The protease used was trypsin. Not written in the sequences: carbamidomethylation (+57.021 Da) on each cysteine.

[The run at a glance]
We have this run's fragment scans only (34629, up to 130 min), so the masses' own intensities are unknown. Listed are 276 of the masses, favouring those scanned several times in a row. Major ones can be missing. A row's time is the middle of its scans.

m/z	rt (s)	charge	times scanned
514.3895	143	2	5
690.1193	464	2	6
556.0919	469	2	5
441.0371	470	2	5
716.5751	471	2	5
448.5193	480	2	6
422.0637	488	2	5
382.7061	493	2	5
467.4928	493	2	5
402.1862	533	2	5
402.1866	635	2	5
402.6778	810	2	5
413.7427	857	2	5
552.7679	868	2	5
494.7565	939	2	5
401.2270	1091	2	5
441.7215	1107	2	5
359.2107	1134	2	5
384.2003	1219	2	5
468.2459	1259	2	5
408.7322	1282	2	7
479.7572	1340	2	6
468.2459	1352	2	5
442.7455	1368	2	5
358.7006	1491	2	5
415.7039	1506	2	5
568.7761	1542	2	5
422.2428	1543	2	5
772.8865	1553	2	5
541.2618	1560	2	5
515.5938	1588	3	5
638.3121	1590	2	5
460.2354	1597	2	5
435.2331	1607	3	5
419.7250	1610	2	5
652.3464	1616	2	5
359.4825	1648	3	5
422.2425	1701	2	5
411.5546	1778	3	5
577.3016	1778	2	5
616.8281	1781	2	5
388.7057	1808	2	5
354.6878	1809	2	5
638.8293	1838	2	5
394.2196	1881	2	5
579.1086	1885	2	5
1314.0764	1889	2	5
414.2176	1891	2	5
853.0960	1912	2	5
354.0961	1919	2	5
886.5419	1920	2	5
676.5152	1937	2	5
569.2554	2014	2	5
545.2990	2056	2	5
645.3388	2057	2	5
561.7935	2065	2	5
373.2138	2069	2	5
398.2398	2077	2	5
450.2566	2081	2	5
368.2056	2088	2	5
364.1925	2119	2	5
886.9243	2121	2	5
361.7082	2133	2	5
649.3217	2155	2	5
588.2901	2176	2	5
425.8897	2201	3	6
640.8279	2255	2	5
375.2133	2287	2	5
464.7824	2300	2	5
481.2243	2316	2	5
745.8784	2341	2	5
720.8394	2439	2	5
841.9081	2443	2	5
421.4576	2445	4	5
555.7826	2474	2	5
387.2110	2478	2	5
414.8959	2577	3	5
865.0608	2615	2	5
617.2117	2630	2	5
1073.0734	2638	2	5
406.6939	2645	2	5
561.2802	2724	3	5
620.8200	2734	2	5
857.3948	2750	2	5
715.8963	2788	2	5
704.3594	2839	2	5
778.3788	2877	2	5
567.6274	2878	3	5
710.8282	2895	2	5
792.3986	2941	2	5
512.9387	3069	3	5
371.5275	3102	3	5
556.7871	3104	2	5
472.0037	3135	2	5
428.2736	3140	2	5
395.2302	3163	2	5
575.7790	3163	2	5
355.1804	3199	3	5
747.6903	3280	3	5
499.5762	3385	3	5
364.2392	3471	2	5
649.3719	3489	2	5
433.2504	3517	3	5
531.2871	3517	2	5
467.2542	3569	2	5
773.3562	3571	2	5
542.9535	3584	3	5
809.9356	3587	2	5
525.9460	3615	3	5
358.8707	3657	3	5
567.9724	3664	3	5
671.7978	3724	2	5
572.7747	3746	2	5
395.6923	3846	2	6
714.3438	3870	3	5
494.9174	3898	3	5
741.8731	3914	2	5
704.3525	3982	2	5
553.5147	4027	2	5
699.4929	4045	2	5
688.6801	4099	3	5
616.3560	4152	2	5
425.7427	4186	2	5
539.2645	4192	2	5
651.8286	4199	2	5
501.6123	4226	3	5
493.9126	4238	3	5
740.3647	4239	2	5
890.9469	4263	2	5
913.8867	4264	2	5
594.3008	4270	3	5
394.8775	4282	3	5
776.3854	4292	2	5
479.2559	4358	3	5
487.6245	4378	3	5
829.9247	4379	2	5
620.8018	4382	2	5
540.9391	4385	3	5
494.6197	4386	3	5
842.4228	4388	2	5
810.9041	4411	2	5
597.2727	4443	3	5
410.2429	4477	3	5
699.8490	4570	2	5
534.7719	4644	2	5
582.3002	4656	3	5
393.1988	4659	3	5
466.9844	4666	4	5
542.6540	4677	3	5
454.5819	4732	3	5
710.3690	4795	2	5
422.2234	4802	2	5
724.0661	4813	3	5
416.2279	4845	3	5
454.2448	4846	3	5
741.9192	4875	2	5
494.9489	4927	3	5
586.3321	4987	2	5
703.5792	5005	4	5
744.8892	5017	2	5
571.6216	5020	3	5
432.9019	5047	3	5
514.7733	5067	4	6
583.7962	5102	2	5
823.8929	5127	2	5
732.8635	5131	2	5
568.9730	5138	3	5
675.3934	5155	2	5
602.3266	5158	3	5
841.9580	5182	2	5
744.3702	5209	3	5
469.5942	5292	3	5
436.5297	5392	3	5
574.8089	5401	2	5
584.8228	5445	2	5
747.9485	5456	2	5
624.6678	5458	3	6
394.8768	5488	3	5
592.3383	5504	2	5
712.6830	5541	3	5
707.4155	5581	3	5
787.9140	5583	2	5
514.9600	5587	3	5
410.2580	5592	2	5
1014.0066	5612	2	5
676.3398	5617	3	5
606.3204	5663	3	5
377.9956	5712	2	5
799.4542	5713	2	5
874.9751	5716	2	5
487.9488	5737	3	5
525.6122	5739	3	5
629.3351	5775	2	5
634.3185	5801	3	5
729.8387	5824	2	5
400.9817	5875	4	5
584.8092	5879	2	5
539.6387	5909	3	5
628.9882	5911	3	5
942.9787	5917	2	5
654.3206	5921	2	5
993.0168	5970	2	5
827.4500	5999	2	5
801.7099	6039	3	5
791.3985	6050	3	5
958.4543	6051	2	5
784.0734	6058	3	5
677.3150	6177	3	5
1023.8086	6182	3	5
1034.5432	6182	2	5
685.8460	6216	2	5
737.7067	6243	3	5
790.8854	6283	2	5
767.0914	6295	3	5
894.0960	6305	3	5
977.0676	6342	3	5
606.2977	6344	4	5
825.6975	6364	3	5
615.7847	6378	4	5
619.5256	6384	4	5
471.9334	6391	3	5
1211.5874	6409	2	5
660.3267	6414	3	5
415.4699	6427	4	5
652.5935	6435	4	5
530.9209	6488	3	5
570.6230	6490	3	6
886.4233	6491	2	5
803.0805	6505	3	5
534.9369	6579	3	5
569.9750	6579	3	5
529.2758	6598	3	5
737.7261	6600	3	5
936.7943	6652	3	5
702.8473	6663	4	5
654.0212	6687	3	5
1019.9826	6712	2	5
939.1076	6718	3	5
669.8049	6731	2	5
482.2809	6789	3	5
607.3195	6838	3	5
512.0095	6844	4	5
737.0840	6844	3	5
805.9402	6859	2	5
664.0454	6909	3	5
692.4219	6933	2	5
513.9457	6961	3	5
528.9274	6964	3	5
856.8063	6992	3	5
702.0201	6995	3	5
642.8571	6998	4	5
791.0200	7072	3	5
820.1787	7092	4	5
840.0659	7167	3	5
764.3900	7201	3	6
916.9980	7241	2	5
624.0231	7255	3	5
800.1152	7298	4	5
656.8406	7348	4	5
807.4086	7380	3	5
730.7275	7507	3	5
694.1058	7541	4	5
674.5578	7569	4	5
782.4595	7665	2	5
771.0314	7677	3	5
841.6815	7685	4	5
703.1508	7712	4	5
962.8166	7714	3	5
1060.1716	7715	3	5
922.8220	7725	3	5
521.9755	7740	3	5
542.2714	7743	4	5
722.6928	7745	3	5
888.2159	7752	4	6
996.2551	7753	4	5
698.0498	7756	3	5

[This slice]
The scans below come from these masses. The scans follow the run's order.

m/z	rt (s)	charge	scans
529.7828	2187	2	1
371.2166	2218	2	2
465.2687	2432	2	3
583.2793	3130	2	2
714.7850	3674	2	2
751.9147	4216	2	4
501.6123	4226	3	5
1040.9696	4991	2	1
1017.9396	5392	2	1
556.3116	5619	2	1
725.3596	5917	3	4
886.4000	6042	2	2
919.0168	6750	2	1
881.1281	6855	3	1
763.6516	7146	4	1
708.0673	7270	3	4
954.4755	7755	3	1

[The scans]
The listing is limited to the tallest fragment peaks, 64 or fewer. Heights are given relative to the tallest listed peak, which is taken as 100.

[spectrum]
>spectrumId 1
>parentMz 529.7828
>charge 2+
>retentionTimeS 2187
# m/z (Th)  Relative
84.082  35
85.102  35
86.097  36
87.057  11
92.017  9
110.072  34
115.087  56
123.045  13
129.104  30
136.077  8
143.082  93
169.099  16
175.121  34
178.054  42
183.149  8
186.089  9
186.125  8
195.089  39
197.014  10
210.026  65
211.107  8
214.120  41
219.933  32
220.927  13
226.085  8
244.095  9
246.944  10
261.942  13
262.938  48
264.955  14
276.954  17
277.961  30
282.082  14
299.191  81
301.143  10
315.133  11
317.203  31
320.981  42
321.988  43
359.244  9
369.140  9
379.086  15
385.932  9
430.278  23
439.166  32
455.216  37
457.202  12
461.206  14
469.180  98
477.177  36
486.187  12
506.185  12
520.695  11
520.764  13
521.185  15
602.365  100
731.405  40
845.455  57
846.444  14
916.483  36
Interpreted peaks: 86.097 = immonium L/I | 87.057 = immonium N | 115.087 = a2 | 143.082 = b2 | 175.121 = y1 | 186.125 = a3 | 214.120 = b3 | 315.133 = internal ANE | 359.244 = y3 | 430.278 = y4 | 457.202 = b5 | 602.365 = y6 | 731.405 = y7 | 845.455 = y8 | 916.483 = y9
Interpretation: AAANEATAAIR
Estimated confidence: near certain, 99%

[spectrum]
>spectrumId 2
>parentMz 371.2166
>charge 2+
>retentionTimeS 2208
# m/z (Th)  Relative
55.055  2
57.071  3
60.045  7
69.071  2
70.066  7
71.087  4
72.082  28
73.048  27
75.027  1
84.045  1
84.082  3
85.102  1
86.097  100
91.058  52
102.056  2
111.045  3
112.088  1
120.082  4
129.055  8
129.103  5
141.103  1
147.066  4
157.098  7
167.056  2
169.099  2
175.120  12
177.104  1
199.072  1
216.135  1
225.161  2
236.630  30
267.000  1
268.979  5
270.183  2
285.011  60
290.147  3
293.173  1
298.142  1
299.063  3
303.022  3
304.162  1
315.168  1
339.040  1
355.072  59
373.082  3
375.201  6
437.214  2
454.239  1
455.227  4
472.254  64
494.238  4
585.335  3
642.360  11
Interpreted peaks: 70.066 = immonium P | 72.082 = immonium V | 84.045 = immonium E-H2O | 86.097 = immonium L/I | 102.056 = immonium E | 112.088 = immonium R-NH3 | 129.103 = a2 | 141.103 = internal PA-CO | 157.098 = b2 | 169.099 = internal PA | 175.120 = y1 | 236.630 = y4²⁺ | 270.183 = b3 | 293.173 = y5²⁺ | 298.142 = internal PAE | 304.162 = y2 | 375.201 = y3 | 454.239 = y4-H2O | 455.227 = y4-NH3 | 472.254 = y4 | 585.335 = y5 | 642.360 = y6
Interpretation: VGIPAER
Estimated confidence: near certain, 99%

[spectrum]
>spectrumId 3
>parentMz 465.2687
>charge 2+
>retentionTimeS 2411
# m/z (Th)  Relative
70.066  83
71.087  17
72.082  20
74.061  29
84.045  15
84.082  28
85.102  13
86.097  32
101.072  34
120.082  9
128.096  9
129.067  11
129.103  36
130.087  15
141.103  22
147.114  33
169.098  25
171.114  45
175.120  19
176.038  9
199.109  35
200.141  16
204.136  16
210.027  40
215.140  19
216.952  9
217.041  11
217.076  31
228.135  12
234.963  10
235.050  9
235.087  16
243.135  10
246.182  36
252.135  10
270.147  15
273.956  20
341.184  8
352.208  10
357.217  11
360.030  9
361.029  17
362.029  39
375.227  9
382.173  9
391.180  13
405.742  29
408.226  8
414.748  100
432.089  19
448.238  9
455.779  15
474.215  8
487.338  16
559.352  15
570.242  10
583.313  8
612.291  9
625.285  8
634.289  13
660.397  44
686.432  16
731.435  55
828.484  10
Interpreted peaks: 70.066 = immonium P | 72.082 = immonium V | 74.061 = a1 | 84.045 = immonium E-H2O | 84.082 = immonium K-NH3 | 86.097 = immonium L/I | 129.103 = y1-H2O | 130.087 = y1-NH3 | 141.103 = internal PA-CO | 147.114 = y1 | 169.098 = internal PA | 171.114 = a2 | 199.109 = b2 | 215.140 = internal IE-CO | 243.135 = internal IE | 246.182 = y2 | 252.135 = b3-H2O | 270.147 = b3 | 341.184 = internal PATA | 357.217 = y3-H2O | 375.227 = y3 | 405.742 = y8-H2O²⁺ | 414.748 = y8²⁺ | 559.352 = y5 | 583.313 = internal PATAIE | 660.397 = y6 | 731.435 = y7 | 828.484 = y8
Interpretation: TPATAIEVK
Estimated confidence: near certain, 99%

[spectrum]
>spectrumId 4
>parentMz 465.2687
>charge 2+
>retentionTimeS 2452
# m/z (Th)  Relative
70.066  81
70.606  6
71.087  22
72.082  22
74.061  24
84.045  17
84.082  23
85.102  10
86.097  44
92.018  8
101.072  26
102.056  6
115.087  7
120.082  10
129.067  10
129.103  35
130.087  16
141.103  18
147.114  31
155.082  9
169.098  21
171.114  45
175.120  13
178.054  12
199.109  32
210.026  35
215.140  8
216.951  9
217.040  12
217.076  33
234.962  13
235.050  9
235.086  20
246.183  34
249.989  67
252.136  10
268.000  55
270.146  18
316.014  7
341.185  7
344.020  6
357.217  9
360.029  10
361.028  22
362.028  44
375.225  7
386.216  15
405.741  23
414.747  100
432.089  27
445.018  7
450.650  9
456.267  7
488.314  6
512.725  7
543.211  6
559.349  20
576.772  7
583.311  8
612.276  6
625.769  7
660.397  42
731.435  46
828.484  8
Same precursor as scan 3. Recurring here: that scan's y1, y2, y3, y5, y6, y7, y8 and y8²⁺.
Interpreted peaks: 70.066 = immonium P | 72.082 = immonium V | 74.061 = a1 | 84.045 = immonium E-H2O | 84.082 = immonium K-NH3 | 86.097 = immonium L/I | 102.056 = immonium E | 129.103 = y1-H2O | 130.087 = y1-NH3 | 141.103 = internal PA-CO | 147.114 = y1 | 169.098 = internal PA | 171.114 = a2 | 199.109 = b2 | 246.183 = y2 | 252.136 = b3-H2O | 270.146 = b3 | 341.185 = internal PATA | 357.217 = y3-H2O | 375.225 = y3 | 405.741 = y8-H2O²⁺ | 414.747 = y8²⁺ | 456.267 = precursor-H2O²⁺ | 488.314 = y4 | 559.349 = y5 | 583.311 = internal PATAIE | 660.397 = y6 | 731.435 = y7 | 828.484 = y8
Interpretation: TPATAIEVK
Estimated confidence: near certain, 99%

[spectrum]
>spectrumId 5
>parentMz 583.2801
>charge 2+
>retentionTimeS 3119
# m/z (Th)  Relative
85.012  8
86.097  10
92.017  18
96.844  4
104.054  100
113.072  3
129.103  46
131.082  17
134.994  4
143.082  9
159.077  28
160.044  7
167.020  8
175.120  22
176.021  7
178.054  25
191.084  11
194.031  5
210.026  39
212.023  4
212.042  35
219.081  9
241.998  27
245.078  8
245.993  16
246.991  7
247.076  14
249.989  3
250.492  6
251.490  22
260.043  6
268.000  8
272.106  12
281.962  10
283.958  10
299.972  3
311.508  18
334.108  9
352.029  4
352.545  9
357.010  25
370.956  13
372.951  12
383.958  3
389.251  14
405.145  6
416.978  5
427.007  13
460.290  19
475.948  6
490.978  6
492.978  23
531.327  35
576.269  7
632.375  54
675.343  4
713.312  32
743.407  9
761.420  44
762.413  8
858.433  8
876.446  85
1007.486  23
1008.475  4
Interpreted peaks: 86.097 = immonium L/I | 104.054 = immonium M | 131.082 = a2 | 143.082 = internal AA | 159.077 = b2 | 175.120 = y1 | 191.084 = internal SM-CO | 219.081 = internal SM | 245.078 = internal DE | 247.076 = internal MD | 272.106 = b3-H2O | 334.108 = internal SMD | 389.251 = y3 | 405.145 = b4 | 460.290 = y4 | 531.327 = y5 | 632.375 = y6 | 743.407 = y7-H2O | 761.420 = y7 | 858.433 = y8-H2O | 876.446 = y8 | 1007.486 = y9
Interpretation: ASMDETAATIR
Estimated confidence: near certain, 99%

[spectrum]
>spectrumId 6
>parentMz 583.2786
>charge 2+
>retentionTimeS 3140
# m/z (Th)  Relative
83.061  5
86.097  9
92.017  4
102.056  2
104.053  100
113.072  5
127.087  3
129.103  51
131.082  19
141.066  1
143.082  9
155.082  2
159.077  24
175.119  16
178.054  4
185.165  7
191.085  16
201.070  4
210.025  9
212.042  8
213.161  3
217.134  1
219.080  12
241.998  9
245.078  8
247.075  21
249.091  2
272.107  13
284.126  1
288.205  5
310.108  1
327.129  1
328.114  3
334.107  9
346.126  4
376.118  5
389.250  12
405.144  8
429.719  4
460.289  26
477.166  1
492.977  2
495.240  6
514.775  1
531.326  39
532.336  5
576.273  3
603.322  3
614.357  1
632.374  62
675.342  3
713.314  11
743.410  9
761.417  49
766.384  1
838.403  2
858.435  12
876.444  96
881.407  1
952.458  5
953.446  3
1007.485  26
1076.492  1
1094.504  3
Same precursor as scan 5 and at about the same time. Recurring here: scan 5's y1, y3, y4, y5, y6, y7, y8 and y9.
Interpreted peaks: 86.097 = immonium L/I | 102.056 = immonium E | 104.053 = immonium M | 131.082 = a2 | 141.066 = b2-H2O | 143.082 = internal AA | 159.077 = b2 | 175.119 = y1 | 191.085 = internal SM-CO | 201.070 = internal SM-H2O | 219.080 = internal SM | 245.078 = internal DE | 247.075 = internal MD | 272.107 = b3-H2O | 288.205 = y2 | 328.114 = internal DET-H2O | 334.107 = internal SMD | 346.126 = internal DET | 376.118 = internal MDE | 389.250 = y3 | 405.144 = b4 | 429.719 = y8-H2O²⁺ | 460.289 = y4 | 477.166 = internal MDET | 495.240 = y9-H2O²⁺ | 531.326 = y5 | 632.374 = y6 | 743.410 = y7-H2O | 761.417 = y7 | 858.435 = y8-H2O | 876.444 = y8 | 1007.485 = y9
Interpretation: ASMDETAATIR
Estimated confidence: near certain, 99%

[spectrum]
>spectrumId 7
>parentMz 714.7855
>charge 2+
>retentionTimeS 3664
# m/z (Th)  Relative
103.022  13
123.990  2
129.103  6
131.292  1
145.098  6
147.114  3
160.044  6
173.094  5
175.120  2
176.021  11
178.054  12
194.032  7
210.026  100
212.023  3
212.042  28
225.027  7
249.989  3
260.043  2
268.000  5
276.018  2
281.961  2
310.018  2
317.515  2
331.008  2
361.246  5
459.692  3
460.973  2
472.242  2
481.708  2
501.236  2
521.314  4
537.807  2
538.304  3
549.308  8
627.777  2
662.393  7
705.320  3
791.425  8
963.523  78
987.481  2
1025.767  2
Interpreted peaks: nothing assigned
Interpretation: none found

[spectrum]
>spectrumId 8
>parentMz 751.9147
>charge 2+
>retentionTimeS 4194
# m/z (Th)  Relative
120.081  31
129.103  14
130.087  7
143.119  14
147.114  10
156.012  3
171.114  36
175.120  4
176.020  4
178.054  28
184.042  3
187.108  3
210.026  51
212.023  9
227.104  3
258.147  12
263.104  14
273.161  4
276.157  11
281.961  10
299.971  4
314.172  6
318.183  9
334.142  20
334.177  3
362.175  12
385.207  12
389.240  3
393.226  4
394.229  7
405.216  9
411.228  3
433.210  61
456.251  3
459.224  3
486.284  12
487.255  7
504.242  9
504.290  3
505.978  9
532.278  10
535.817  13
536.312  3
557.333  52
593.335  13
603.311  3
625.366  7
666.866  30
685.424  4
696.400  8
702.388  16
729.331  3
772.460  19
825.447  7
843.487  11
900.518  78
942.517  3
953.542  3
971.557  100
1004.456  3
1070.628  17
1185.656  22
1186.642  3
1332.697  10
Interpreted peaks: 120.081 = immonium F | 129.103 = y1-H2O | 130.087 = y1-NH3 | 143.119 = a2 | 147.114 = y1 | 171.114 = b2 | 258.147 = y2-H2O | 263.104 = internal FD | 276.157 = y2 | 314.172 = internal AIE | 318.183 = b3 | 334.142 = internal AFD | 362.175 = internal FDV | 389.240 = y3 | 405.216 = a4 | 411.228 = internal PAIE | 433.210 = b4 | 486.284 = y10²⁺ | 532.278 = b5 | 535.817 = y11²⁺ | 557.333 = y5 | 593.335 = y12²⁺ | 603.311 = b6 | 666.866 = y13²⁺ | 685.424 = y6 | 702.388 = y14²⁺ | 772.460 = y7 | 900.518 = y9 | 953.542 = y10-H2O | 971.557 = y10 | 1070.628 = y11 | 1185.656 = y12
Interpretation: VAFDVAGASKPAIEK
Estimated confidence: near certain, 99%

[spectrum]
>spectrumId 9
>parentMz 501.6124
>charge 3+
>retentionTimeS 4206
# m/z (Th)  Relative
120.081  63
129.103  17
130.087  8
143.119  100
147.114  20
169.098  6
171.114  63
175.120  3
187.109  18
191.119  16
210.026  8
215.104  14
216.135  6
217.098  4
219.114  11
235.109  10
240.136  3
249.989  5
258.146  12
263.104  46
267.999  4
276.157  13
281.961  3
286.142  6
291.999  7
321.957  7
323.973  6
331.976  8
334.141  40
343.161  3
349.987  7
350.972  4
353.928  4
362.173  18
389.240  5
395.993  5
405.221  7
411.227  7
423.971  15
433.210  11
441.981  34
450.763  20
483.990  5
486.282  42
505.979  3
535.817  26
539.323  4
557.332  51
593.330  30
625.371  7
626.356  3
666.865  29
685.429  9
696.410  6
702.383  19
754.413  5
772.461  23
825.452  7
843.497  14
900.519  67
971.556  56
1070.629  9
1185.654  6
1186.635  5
Same neutral mass as scan 8, in a different charge state and at about the same time. Recurring here: scan 8's y10, y10²⁺, y11, y11²⁺, y12, y12²⁺, y13²⁺ and y14²⁺.
Interpreted peaks: 120.081 = immonium F | 129.103 = y1-H2O | 130.087 = y1-NH3 | 143.119 = a2 | 147.114 = y1 | 169.098 = internal PA | 171.114 = b2 | 187.109 = internal DV-CO | 191.119 = internal AF-CO | 215.104 = internal DV | 216.135 = internal SK | 219.114 = internal AF | 235.109 = internal FD-CO | 258.146 = y2-H2O | 263.104 = internal FD | 276.157 = y2 | 286.142 = internal DVA | 334.141 = internal AFD | 343.161 = internal DVAG | 362.173 = internal FDV | 389.240 = y3 | 411.227 = internal PAIE | 433.210 = b4 | 450.763 = y9²⁺ | 486.282 = y10²⁺ | 535.817 = y11²⁺ | 539.323 = y5-H2O | 557.332 = y5 | 593.330 = y12²⁺ | 666.865 = y13²⁺ | 685.429 = y6 | 702.383 = y14²⁺ | 772.461 = y7 | 843.497 = y8 | 900.519 = y9 | 971.556 = y10 | 1070.629 = y11 | 1185.654 = y12
Interpretation: VAFDVAGASKPAIEK
Estimated confidence: near certain, 99%

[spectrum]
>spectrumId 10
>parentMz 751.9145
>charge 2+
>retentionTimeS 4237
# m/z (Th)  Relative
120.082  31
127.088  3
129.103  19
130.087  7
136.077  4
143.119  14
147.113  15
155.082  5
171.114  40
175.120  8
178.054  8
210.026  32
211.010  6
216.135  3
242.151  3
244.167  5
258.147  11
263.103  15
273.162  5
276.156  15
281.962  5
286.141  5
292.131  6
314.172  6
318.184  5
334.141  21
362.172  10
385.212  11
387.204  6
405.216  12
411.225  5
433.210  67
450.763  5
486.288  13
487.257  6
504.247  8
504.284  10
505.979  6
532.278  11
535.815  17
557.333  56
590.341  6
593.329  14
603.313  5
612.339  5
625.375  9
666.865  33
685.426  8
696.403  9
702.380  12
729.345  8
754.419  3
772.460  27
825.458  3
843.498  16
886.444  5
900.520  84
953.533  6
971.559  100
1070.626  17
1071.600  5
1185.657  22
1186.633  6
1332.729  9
Same precursor as scan 8. Shared peaks include that scan's y10, y10²⁺, y11, y11²⁺, y12, y12²⁺, y13²⁺ and y14²⁺.
Interpreted peaks: 120.082 = immonium F | 129.103 = y1-H2O | 130.087 = y1-NH3 | 143.119 = a2 | 147.113 = y1 | 171.114 = b2 | 216.135 = internal SK | 258.147 = y2-H2O | 263.103 = internal FD | 276.156 = y2 | 286.141 = internal DVA | 314.172 = internal AIE | 318.184 = b3 | 334.141 = internal AFD | 362.172 = internal FDV | 405.216 = a4 | 411.225 = internal PAIE | 433.210 = b4 | 450.763 = y9²⁺ | 486.288 = y10²⁺ | 504.284 = a5 | 532.278 = b5 | 535.815 = y11²⁺ | 557.333 = y5 | 593.329 = y12²⁺ | 603.313 = b6 | 666.865 = y13²⁺ | 685.426 = y6 | 702.380 = y14²⁺ | 772.460 = y7 | 843.498 = y8 | 900.520 = y9 | 971.559 = y10 | 1070.626 = y11 | 1185.657 = y12 | 1332.729 = y13
Interpretation: VAFDVAGASKPAIEK
Estimated confidence: near certain, 99%

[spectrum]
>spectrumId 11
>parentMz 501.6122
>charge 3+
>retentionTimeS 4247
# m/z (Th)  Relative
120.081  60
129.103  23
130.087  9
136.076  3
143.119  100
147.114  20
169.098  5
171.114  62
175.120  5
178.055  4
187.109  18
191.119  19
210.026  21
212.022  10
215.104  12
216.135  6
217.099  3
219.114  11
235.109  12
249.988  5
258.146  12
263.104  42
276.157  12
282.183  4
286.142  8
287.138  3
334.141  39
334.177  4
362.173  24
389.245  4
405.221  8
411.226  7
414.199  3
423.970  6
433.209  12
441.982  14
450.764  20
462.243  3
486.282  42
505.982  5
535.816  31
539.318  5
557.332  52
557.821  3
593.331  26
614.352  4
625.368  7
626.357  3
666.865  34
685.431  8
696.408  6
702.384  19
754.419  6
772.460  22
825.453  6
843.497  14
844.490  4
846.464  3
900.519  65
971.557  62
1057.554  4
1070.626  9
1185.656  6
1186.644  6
The same neutral mass as scan 8, in a different charge state. The peaks in common include scan 8's y10, y10²⁺, y11, y11²⁺, y12, y12²⁺, y13²⁺ and y14²⁺.
Interpreted peaks: 120.081 = immonium F | 129.103 = y1-H2O | 130.087 = y1-NH3 | 143.119 = a2 | 147.114 = y1 | 169.098 = internal PA | 171.114 = b2 | 187.109 = internal DV-CO | 191.119 = internal AF-CO | 215.104 = internal DV | 216.135 = internal SK | 219.114 = internal AF | 235.109 = internal FD-CO | 258.146 = y2-H2O | 263.104 = internal FD | 276.157 = y2 | 282.183 = internal PAI | 286.142 = internal DVA | 287.138 = internal AGAS | 334.141 = internal AFD | 362.173 = internal FDV | 389.245 = y3 | 411.226 = internal PAIE | 433.209 = b4 | 450.764 = y9²⁺ | 486.282 = y10²⁺ | 535.816 = y11²⁺ | 539.318 = y5-H2O | 557.332 = y5 | 593.331 = y12²⁺ | 666.865 = y13²⁺ | 685.431 = y6 | 702.384 = y14²⁺ | 772.460 = y7 | 843.497 = y8 | 900.519 = y9 | 971.557 = y10 | 1070.626 = y11 | 1185.656 = y12
Interpretation: VAFDVAGASKPAIEK
Estimated confidence: near certain, 99%

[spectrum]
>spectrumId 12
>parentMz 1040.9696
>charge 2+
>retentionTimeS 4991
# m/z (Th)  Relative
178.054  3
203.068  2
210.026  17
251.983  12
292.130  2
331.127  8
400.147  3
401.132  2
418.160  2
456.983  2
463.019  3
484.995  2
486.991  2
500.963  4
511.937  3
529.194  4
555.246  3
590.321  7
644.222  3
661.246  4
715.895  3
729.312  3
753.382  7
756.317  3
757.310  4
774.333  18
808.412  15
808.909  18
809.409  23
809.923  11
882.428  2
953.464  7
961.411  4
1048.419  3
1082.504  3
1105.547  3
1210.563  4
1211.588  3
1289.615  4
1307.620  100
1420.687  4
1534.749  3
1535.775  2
Interpreted peaks: 203.068 = b2 | 292.130 = internal YGA | 331.127 = b3 | 400.147 = b4-H2O | 401.132 = b4-NH3 | 418.160 = b4 | 529.194 = b5-H2O | 555.246 = internal PGAEAE | 590.321 = y6 | 644.222 = b6-NH3 | 661.246 = b6 | 753.382 = y7 | 756.317 = b7-H2O | 757.310 = b7-NH3 | 774.333 = b7 | 882.428 = y8 | 953.464 = y9 | 1082.504 = y10 | 1210.563 = y12 | 1289.615 = y13-H2O | 1307.620 = y13 | 1534.749 = y15
Interpretation: SDQSENLPGAEAEYGADSIK
Estimated confidence: near certain, 99%

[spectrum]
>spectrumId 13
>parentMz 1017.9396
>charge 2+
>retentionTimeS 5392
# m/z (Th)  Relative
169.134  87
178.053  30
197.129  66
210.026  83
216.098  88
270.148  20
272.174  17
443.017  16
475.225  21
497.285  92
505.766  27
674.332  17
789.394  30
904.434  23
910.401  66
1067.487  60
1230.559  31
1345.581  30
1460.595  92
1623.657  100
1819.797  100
Interpreted peaks: 169.134 = internal PV-CO | 197.129 = internal PV | 216.098 = b2 | 272.174 = y2 | 475.225 = internal PVYD | 497.285 = y4 | 789.394 = y6 | 904.434 = y7 | 910.401 = y14²⁺ | 1067.487 = y8 | 1230.559 = y9 | 1345.581 = y10 | 1460.595 = y11 | 1623.657 = y12 | 1819.797 = y14
Interpretation: SQPVYDDYYDYEPQPR
Estimated confidence: near certain, 99%

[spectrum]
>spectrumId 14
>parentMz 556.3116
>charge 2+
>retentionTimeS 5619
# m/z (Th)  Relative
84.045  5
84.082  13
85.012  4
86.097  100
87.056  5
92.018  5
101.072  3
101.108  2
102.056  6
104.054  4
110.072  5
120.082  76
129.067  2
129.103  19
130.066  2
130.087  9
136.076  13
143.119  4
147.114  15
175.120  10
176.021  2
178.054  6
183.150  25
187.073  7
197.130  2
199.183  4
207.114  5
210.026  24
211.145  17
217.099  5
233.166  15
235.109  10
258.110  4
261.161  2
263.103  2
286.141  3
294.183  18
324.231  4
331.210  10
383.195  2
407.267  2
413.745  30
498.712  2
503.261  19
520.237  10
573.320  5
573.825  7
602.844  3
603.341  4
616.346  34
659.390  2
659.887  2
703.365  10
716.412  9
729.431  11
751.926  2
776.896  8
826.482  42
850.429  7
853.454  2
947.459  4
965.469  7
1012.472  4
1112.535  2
Interpreted peaks: 86.097 = immonium L/I | 175.120 = y1 | 187.073 = b2 | 286.141 = b3 | 324.231 = internal PIL | 331.210 = y3 | 383.195 = b4 | 413.745 = y8²⁺ | 503.261 = y5 | 616.346 = y6 | 729.431 = y7 | 826.482 = y8
Interpretation: ADVPILGDVGR
Estimated confidence: near certain, 99%

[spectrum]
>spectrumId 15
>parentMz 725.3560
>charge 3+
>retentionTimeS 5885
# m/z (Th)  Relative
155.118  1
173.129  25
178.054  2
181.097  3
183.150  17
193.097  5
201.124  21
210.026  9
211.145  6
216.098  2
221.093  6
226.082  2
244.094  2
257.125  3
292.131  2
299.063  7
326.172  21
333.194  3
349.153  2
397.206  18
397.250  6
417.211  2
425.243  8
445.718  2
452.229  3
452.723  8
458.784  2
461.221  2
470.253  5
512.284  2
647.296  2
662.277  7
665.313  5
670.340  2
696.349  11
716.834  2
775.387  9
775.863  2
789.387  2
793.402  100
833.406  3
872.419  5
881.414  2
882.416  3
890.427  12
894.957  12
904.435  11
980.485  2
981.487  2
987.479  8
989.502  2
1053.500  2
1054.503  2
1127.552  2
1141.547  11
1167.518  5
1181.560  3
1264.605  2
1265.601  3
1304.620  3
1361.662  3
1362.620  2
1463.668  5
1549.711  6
Interpreted peaks: 173.129 = a2 | 183.150 = internal PL-CO | 193.097 = internal GY-CO | 201.124 = b2 | 211.145 = internal PL | 221.093 = internal GY | 292.131 = internal YQ | 326.172 = internal PLD | 333.194 = y2 | 349.153 = internal GYQ | 397.206 = y6²⁺ | 425.243 = internal PLDV | 452.229 = y7-H2O²⁺ | 452.723 = y7-NH3²⁺ | 470.253 = y3 | 647.296 = internal PPEHW | 696.349 = y5 | 775.387 = y6-H2O | 793.402 = y6 | 882.416 = y15²⁺ | 904.435 = y7-NH3 | 987.479 = y17²⁺ | 1141.547 = y9 | 1304.620 = y10 | 1549.711 = y13
Interpretation: VTPLDVSTGYGYQPPEHWK
Estimated confidence: near certain, 99%

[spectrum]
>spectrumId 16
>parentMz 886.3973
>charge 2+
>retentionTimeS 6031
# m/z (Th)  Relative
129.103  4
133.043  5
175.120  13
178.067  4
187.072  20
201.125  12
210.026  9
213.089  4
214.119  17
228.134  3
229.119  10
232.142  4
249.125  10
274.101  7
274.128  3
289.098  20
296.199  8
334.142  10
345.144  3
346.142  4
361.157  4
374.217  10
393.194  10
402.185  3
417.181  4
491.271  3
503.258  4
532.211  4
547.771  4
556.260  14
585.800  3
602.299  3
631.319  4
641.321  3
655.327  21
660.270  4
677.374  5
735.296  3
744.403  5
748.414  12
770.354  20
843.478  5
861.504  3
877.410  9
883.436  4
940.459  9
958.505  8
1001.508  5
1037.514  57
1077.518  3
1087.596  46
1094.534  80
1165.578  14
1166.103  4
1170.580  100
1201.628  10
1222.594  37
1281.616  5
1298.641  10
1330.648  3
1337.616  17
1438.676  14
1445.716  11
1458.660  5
Interpreted peaks: 175.120 = y1 | 187.072 = b2 | 229.119 = internal ID | 249.125 = internal FT | 334.142 = b3 | 345.144 = internal TDGA | 393.194 = y3 | 417.181 = b4-H2O | 532.211 = b5-H2O | 547.771 = y10²⁺ | 556.260 = y4 | 655.327 = y5 | 660.270 = b7-H2O | 735.296 = b8 | 770.354 = y6 | 883.436 = y7 | 940.459 = y8 | 1037.514 = y9 | 1077.518 = y10-NH3 | 1094.534 = y10 | 1165.578 = y11 | 1222.594 = y12 | 1337.616 = y13 | 1438.676 = y14
Interpretation: GEFTDGAGPGIDVYSMR
Estimated confidence: very likely, 90%
Probable co-eluting peptide: ISLCQPDDVLQEAAGR (2+, m/z 886.44): 201.125 = b2 | 232.142 = y2 | 374.217 = y4 | 503.258 = y5 | 602.299 = b5 | 631.319 = y6 | 744.403 = y7 | 843.478 = y8 | 958.505 = y9 | 1170.580 = y11 | 1298.641 = y12

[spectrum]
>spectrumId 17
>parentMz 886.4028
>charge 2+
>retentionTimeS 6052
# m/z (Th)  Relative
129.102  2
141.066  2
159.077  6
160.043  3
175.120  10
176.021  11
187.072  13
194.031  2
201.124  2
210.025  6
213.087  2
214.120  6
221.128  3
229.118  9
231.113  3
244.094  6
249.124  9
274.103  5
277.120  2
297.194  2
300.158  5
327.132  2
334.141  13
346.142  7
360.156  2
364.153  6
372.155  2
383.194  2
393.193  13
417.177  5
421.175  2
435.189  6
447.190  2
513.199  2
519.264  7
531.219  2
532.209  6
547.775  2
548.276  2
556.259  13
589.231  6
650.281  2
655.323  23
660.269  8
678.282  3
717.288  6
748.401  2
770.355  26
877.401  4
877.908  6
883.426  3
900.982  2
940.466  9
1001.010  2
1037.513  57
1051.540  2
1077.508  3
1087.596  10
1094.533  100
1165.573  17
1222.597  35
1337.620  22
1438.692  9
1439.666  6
The same precursor as scan 16 and at about the same time. Shared peaks include scan 16's y6, y8, y9, y10, y10²⁺, y11, y12 and y13.
Interpreted peaks: 159.077 = a2 | 175.120 = y1 | 187.072 = b2 | 201.124 = internal ID-CO | 221.128 = internal FT-CO | 229.118 = internal ID | 231.113 = internal FT-H2O | 244.094 = internal DGA | 249.124 = internal FT | 274.103 = internal TDG | 277.120 = internal EF | 334.141 = b3 | 346.142 = internal FTD-H2O | 364.153 = internal FTD | 383.194 = internal PGID | 393.193 = y3 | 417.177 = b4-H2O | 421.175 = internal FTDG | 435.189 = b4 | 519.264 = y9²⁺ | 532.209 = b5-H2O | 547.775 = y10²⁺ | 548.276 = y10²⁺ isotope | 556.259 = y4 | 589.231 = b6-H2O | 650.281 = a7 | 655.323 = y5 | 660.269 = b7-H2O | 678.282 = b7 | 717.288 = b8-H2O | 770.355 = y6 | 877.401 = precursor-H2O²⁺ | 877.908 = precursor-H2O²⁺ isotope | 940.466 = y8 | 1037.513 = y9 | 1077.508 = y10-NH3 | 1094.533 = y10 | 1165.573 = y11 | 1222.597 = y12 | 1337.620 = y13
Interpretation: GEFTDGAGPGIDVYSMR
Estimated confidence: near certain, 99%

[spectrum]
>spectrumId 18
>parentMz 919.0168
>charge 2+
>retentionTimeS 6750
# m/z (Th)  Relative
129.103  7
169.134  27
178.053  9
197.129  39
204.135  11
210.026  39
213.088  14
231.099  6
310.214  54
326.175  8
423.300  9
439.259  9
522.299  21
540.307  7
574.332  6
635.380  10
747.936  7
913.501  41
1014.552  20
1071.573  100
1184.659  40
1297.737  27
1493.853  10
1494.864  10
Interpreted peaks: 129.103 = y1-H2O | 169.134 = internal PV-CO | 197.129 = internal PV | 204.135 = y2 | 213.088 = b2-H2O | 231.099 = b2 | 310.214 = internal LPV | 326.175 = b3-H2O | 423.300 = internal LPVI | 522.299 = b5-H2O | 540.307 = b5 | 635.380 = b6-H2O | 913.501 = y9 | 1014.552 = y10 | 1071.573 = y11 | 1184.659 = y12 | 1297.737 = y13 | 1493.853 = y15 | 1494.864 = y15 isotope
Interpretation: ETLPVIIGTPIEGEAIGK
Estimated confidence: very likely, 90%

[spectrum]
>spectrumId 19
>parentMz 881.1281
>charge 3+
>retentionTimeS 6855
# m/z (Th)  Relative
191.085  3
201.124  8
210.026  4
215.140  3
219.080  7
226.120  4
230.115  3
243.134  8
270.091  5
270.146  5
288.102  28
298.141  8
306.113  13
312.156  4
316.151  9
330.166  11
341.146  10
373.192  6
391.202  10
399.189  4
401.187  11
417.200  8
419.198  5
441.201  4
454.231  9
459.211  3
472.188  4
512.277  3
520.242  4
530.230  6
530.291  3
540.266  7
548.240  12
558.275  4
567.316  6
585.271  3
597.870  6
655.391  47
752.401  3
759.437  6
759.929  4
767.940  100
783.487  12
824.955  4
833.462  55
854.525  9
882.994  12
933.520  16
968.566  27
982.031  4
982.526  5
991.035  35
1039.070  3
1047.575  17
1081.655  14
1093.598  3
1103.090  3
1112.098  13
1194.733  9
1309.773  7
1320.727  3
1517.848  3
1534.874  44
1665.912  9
Interpreted peaks: 191.085 = a2 | 201.124 = internal SI | 215.140 = internal IE-CO | 219.080 = b2 | 226.120 = internal PQ | 243.134 = internal IE | 288.102 = b3-H2O | 298.141 = internal DTV-H2O | 306.113 = b3 | 312.156 = internal SIE-H2O | 316.151 = internal DTV | 330.166 = internal SIE | 341.146 = internal PQD | 391.202 = a4 | 401.187 = b4-H2O | 417.200 = internal SSIE | 419.198 = b4 | 454.231 = internal PQDL | 459.211 = internal EIDT | 472.188 = internal MPQD | 520.242 = a5 | 530.230 = b5-H2O | 548.240 = b5 | 567.316 = internal PQDLI | 597.870 = y12²⁺ | 655.391 = y7 | 767.940 = y15²⁺ | 783.487 = y8 | 824.955 = y16-NH3²⁺ | 833.462 = y16²⁺ | 854.525 = y9 | 882.994 = y17²⁺ | 933.520 = y18²⁺ | 968.566 = y10 | 982.031 = y19-H2O²⁺ | 982.526 = y19-NH3²⁺ | 991.035 = y19²⁺ | 1039.070 = y20-NH3²⁺ | 1047.575 = y20²⁺ | 1081.655 = y11 | 1103.090 = y21-H2O²⁺ | 1112.098 = y21²⁺ | 1194.733 = y12 | 1309.773 = y13 | 1517.848 = y15-NH3 | 1534.874 = y15 | 1665.912 = y16
Interpretation: MSSIEIDTVMPQDLINAKPAAAAVR
Estimated confidence: near certain, 99%

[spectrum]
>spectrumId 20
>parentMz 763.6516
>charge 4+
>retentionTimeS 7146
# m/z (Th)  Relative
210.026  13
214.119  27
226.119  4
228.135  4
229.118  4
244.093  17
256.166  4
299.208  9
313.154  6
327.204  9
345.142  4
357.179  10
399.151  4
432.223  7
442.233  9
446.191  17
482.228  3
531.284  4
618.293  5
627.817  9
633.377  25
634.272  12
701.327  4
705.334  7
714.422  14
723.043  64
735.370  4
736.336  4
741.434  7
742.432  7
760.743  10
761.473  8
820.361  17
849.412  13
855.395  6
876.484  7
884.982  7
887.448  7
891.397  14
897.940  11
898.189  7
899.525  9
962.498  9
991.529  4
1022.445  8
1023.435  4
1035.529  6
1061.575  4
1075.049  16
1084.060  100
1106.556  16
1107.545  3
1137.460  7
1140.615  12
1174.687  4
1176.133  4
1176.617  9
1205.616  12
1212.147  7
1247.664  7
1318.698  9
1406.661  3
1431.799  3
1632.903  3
Interpreted peaks: 214.119 = internal AAA | 229.118 = internal DI | 244.093 = internal QD | 256.166 = internal IAA | 313.154 = b3-H2O | 327.204 = internal IAAA | 345.142 = internal TQD | 357.179 = internal QDI | 399.151 = internal PGED | 446.191 = b4 | 633.377 = y5 | 723.043 = y19³⁺ | 760.743 = y20³⁺ | 761.473 = y6 | 876.484 = y7 | 884.982 = y15²⁺ | 991.529 = y8 | 1035.529 = y18²⁺ | 1075.049 = y19-H2O²⁺ | 1084.060 = y19²⁺ | 1106.556 = y9 | 1140.615 = y20²⁺ | 1176.133 = y21²⁺ | 1205.616 = y10 | 1318.698 = y11 | 1431.799 = y12
Interpretation: TTQDIAAALPGEDHSLLLVDDDKPFLTR
Estimated confidence: very likely, 90%

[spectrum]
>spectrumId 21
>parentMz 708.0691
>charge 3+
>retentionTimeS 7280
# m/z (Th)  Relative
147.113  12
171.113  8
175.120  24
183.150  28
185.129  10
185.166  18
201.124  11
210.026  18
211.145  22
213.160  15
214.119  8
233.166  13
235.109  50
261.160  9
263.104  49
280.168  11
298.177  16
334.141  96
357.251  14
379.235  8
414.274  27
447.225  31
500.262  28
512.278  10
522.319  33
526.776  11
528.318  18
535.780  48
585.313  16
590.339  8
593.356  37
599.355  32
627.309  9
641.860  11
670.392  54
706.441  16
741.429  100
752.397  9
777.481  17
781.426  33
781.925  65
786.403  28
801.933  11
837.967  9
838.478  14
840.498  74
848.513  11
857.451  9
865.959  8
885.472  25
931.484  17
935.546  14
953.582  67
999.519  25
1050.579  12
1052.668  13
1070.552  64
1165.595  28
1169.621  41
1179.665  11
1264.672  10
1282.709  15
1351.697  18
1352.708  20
Interpreted peaks: 147.113 = y1 | 171.113 = internal AV | 183.150 = internal PL-CO | 185.166 = internal VL-CO | 201.124 = internal VT | 211.145 = internal PL | 213.160 = internal VL | 214.119 = internal NV | 357.251 = y3 | 414.274 = y4 | 500.262 = b9²⁺ | 526.776 = b10-H2O²⁺ | 528.318 = y5 | 535.780 = b10²⁺ | 585.313 = b11²⁺ | 599.355 = y6 | 641.860 = b12²⁺ | 670.392 = y7 | 741.429 = y8 | 786.403 = b7 | 840.498 = y9 | 885.472 = b8 | 953.582 = y10 | 999.519 = b9 | 1070.552 = b10 | 1169.621 = b11 | 1282.709 = b12
Interpretation: KNVTVDEVNAVLVAAANGPLK
Estimated confidence: near certain, 99%

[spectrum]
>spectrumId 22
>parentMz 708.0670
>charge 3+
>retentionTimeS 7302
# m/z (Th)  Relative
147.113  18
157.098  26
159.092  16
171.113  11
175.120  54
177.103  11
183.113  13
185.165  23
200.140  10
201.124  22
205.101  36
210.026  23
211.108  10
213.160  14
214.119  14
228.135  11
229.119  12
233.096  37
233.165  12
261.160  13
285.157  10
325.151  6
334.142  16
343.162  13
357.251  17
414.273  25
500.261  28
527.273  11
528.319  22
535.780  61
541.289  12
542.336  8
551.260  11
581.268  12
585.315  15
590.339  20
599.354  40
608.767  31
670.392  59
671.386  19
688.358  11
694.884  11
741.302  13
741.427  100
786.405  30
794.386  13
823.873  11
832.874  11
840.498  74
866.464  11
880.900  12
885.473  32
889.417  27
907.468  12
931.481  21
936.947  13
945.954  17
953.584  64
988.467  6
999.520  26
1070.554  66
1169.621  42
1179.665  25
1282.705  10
Same precursor as scan 21 and at about the same time. The peaks in common include that scan's y3, y4, y5, y6, y7, y8, y9 and y10.
Interpreted peaks: 147.113 = y1 | 171.113 = internal AV | 183.113 = internal VT-H2O | 185.165 = internal VL-CO | 201.124 = internal VT | 211.108 = internal EV-H2O | 213.160 = internal VL | 214.119 = internal NV | 229.119 = internal EV | 285.157 = internal VNA | 325.151 = internal EVN-H2O | 343.162 = internal EVN | 357.251 = y3 | 414.273 = y4 | 500.261 = b9²⁺ | 528.319 = y5 | 535.780 = b10²⁺ | 542.336 = b5 | 585.315 = b11²⁺ | 599.354 = y6 | 670.392 = y7 | 741.427 = y8 | 786.405 = b7 | 840.498 = y9 | 885.473 = b8 | 953.584 = y10 | 999.520 = b9 | 1070.554 = b10 | 1169.621 = b11 | 1282.705 = b12
Interpretation: KNVTVDEVNAVLVAAANGPLK
Estimated confidence: near certain, 99%

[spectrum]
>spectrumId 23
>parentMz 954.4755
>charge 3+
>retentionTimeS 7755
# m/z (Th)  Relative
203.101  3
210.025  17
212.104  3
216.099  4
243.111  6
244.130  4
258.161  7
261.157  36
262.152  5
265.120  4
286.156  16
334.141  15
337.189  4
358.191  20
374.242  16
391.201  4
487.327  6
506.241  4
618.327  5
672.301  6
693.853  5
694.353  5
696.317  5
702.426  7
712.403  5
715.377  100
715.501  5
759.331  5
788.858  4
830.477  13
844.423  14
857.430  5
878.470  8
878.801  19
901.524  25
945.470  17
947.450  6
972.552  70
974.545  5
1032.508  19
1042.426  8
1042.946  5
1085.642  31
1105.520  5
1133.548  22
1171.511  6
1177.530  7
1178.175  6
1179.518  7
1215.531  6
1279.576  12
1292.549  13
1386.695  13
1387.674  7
Interpreted peaks: 244.130 = y2-NH3 | 261.157 = y2 | 265.120 = b2 | 334.141 = b3-H2O | 374.242 = y3 | 487.327 = y4 | 702.426 = y6 | 712.403 = y13-H2O²⁺ | 830.477 = y7 | 901.524 = y8 | 972.552 = y9 | 1085.642 = y10 | 1105.520 = b9
Interpretation: YTSMFQTFVDSLNNQIAAQNTLINK
Estimated confidence: likely, 80%
Alternative assignments: YTAM[+15.9949]FQTFVDSLNNQIAAQNTLINK (long shot, 10%)

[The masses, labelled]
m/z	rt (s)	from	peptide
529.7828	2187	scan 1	AAANEATAAIR
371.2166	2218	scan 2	VGIPAER
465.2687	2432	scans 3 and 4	TPATAIEVK
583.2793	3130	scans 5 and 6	ASMDETAATIR
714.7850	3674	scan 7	not assigned
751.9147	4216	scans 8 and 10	VAFDVAGASKPAIEK
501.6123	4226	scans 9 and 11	VAFDVAGASKPAIEK
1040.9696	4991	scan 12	SDQSENLPGAEAEYGADSIK
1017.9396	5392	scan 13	SQPVYDDYYDYEPQPR
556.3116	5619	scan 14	ADVPILGDVGR
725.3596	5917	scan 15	VTPLDVSTGYGYQPPEHWK
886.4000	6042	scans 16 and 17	GEFTDGAGPGIDVYSMR
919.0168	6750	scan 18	ETLPVIIGTPIEGEAIGK
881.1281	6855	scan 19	MSSIEIDTVMPQDLINAKPAAAAVR
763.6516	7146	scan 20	TTQDIAAALPGEDHSLLLVDDDKPFLTR
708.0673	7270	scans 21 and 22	KNVTVDEVNAVLVAAANGPLK
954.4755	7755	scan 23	YTSMFQTFVDSLNNQIAAQNTLINK (uncertain)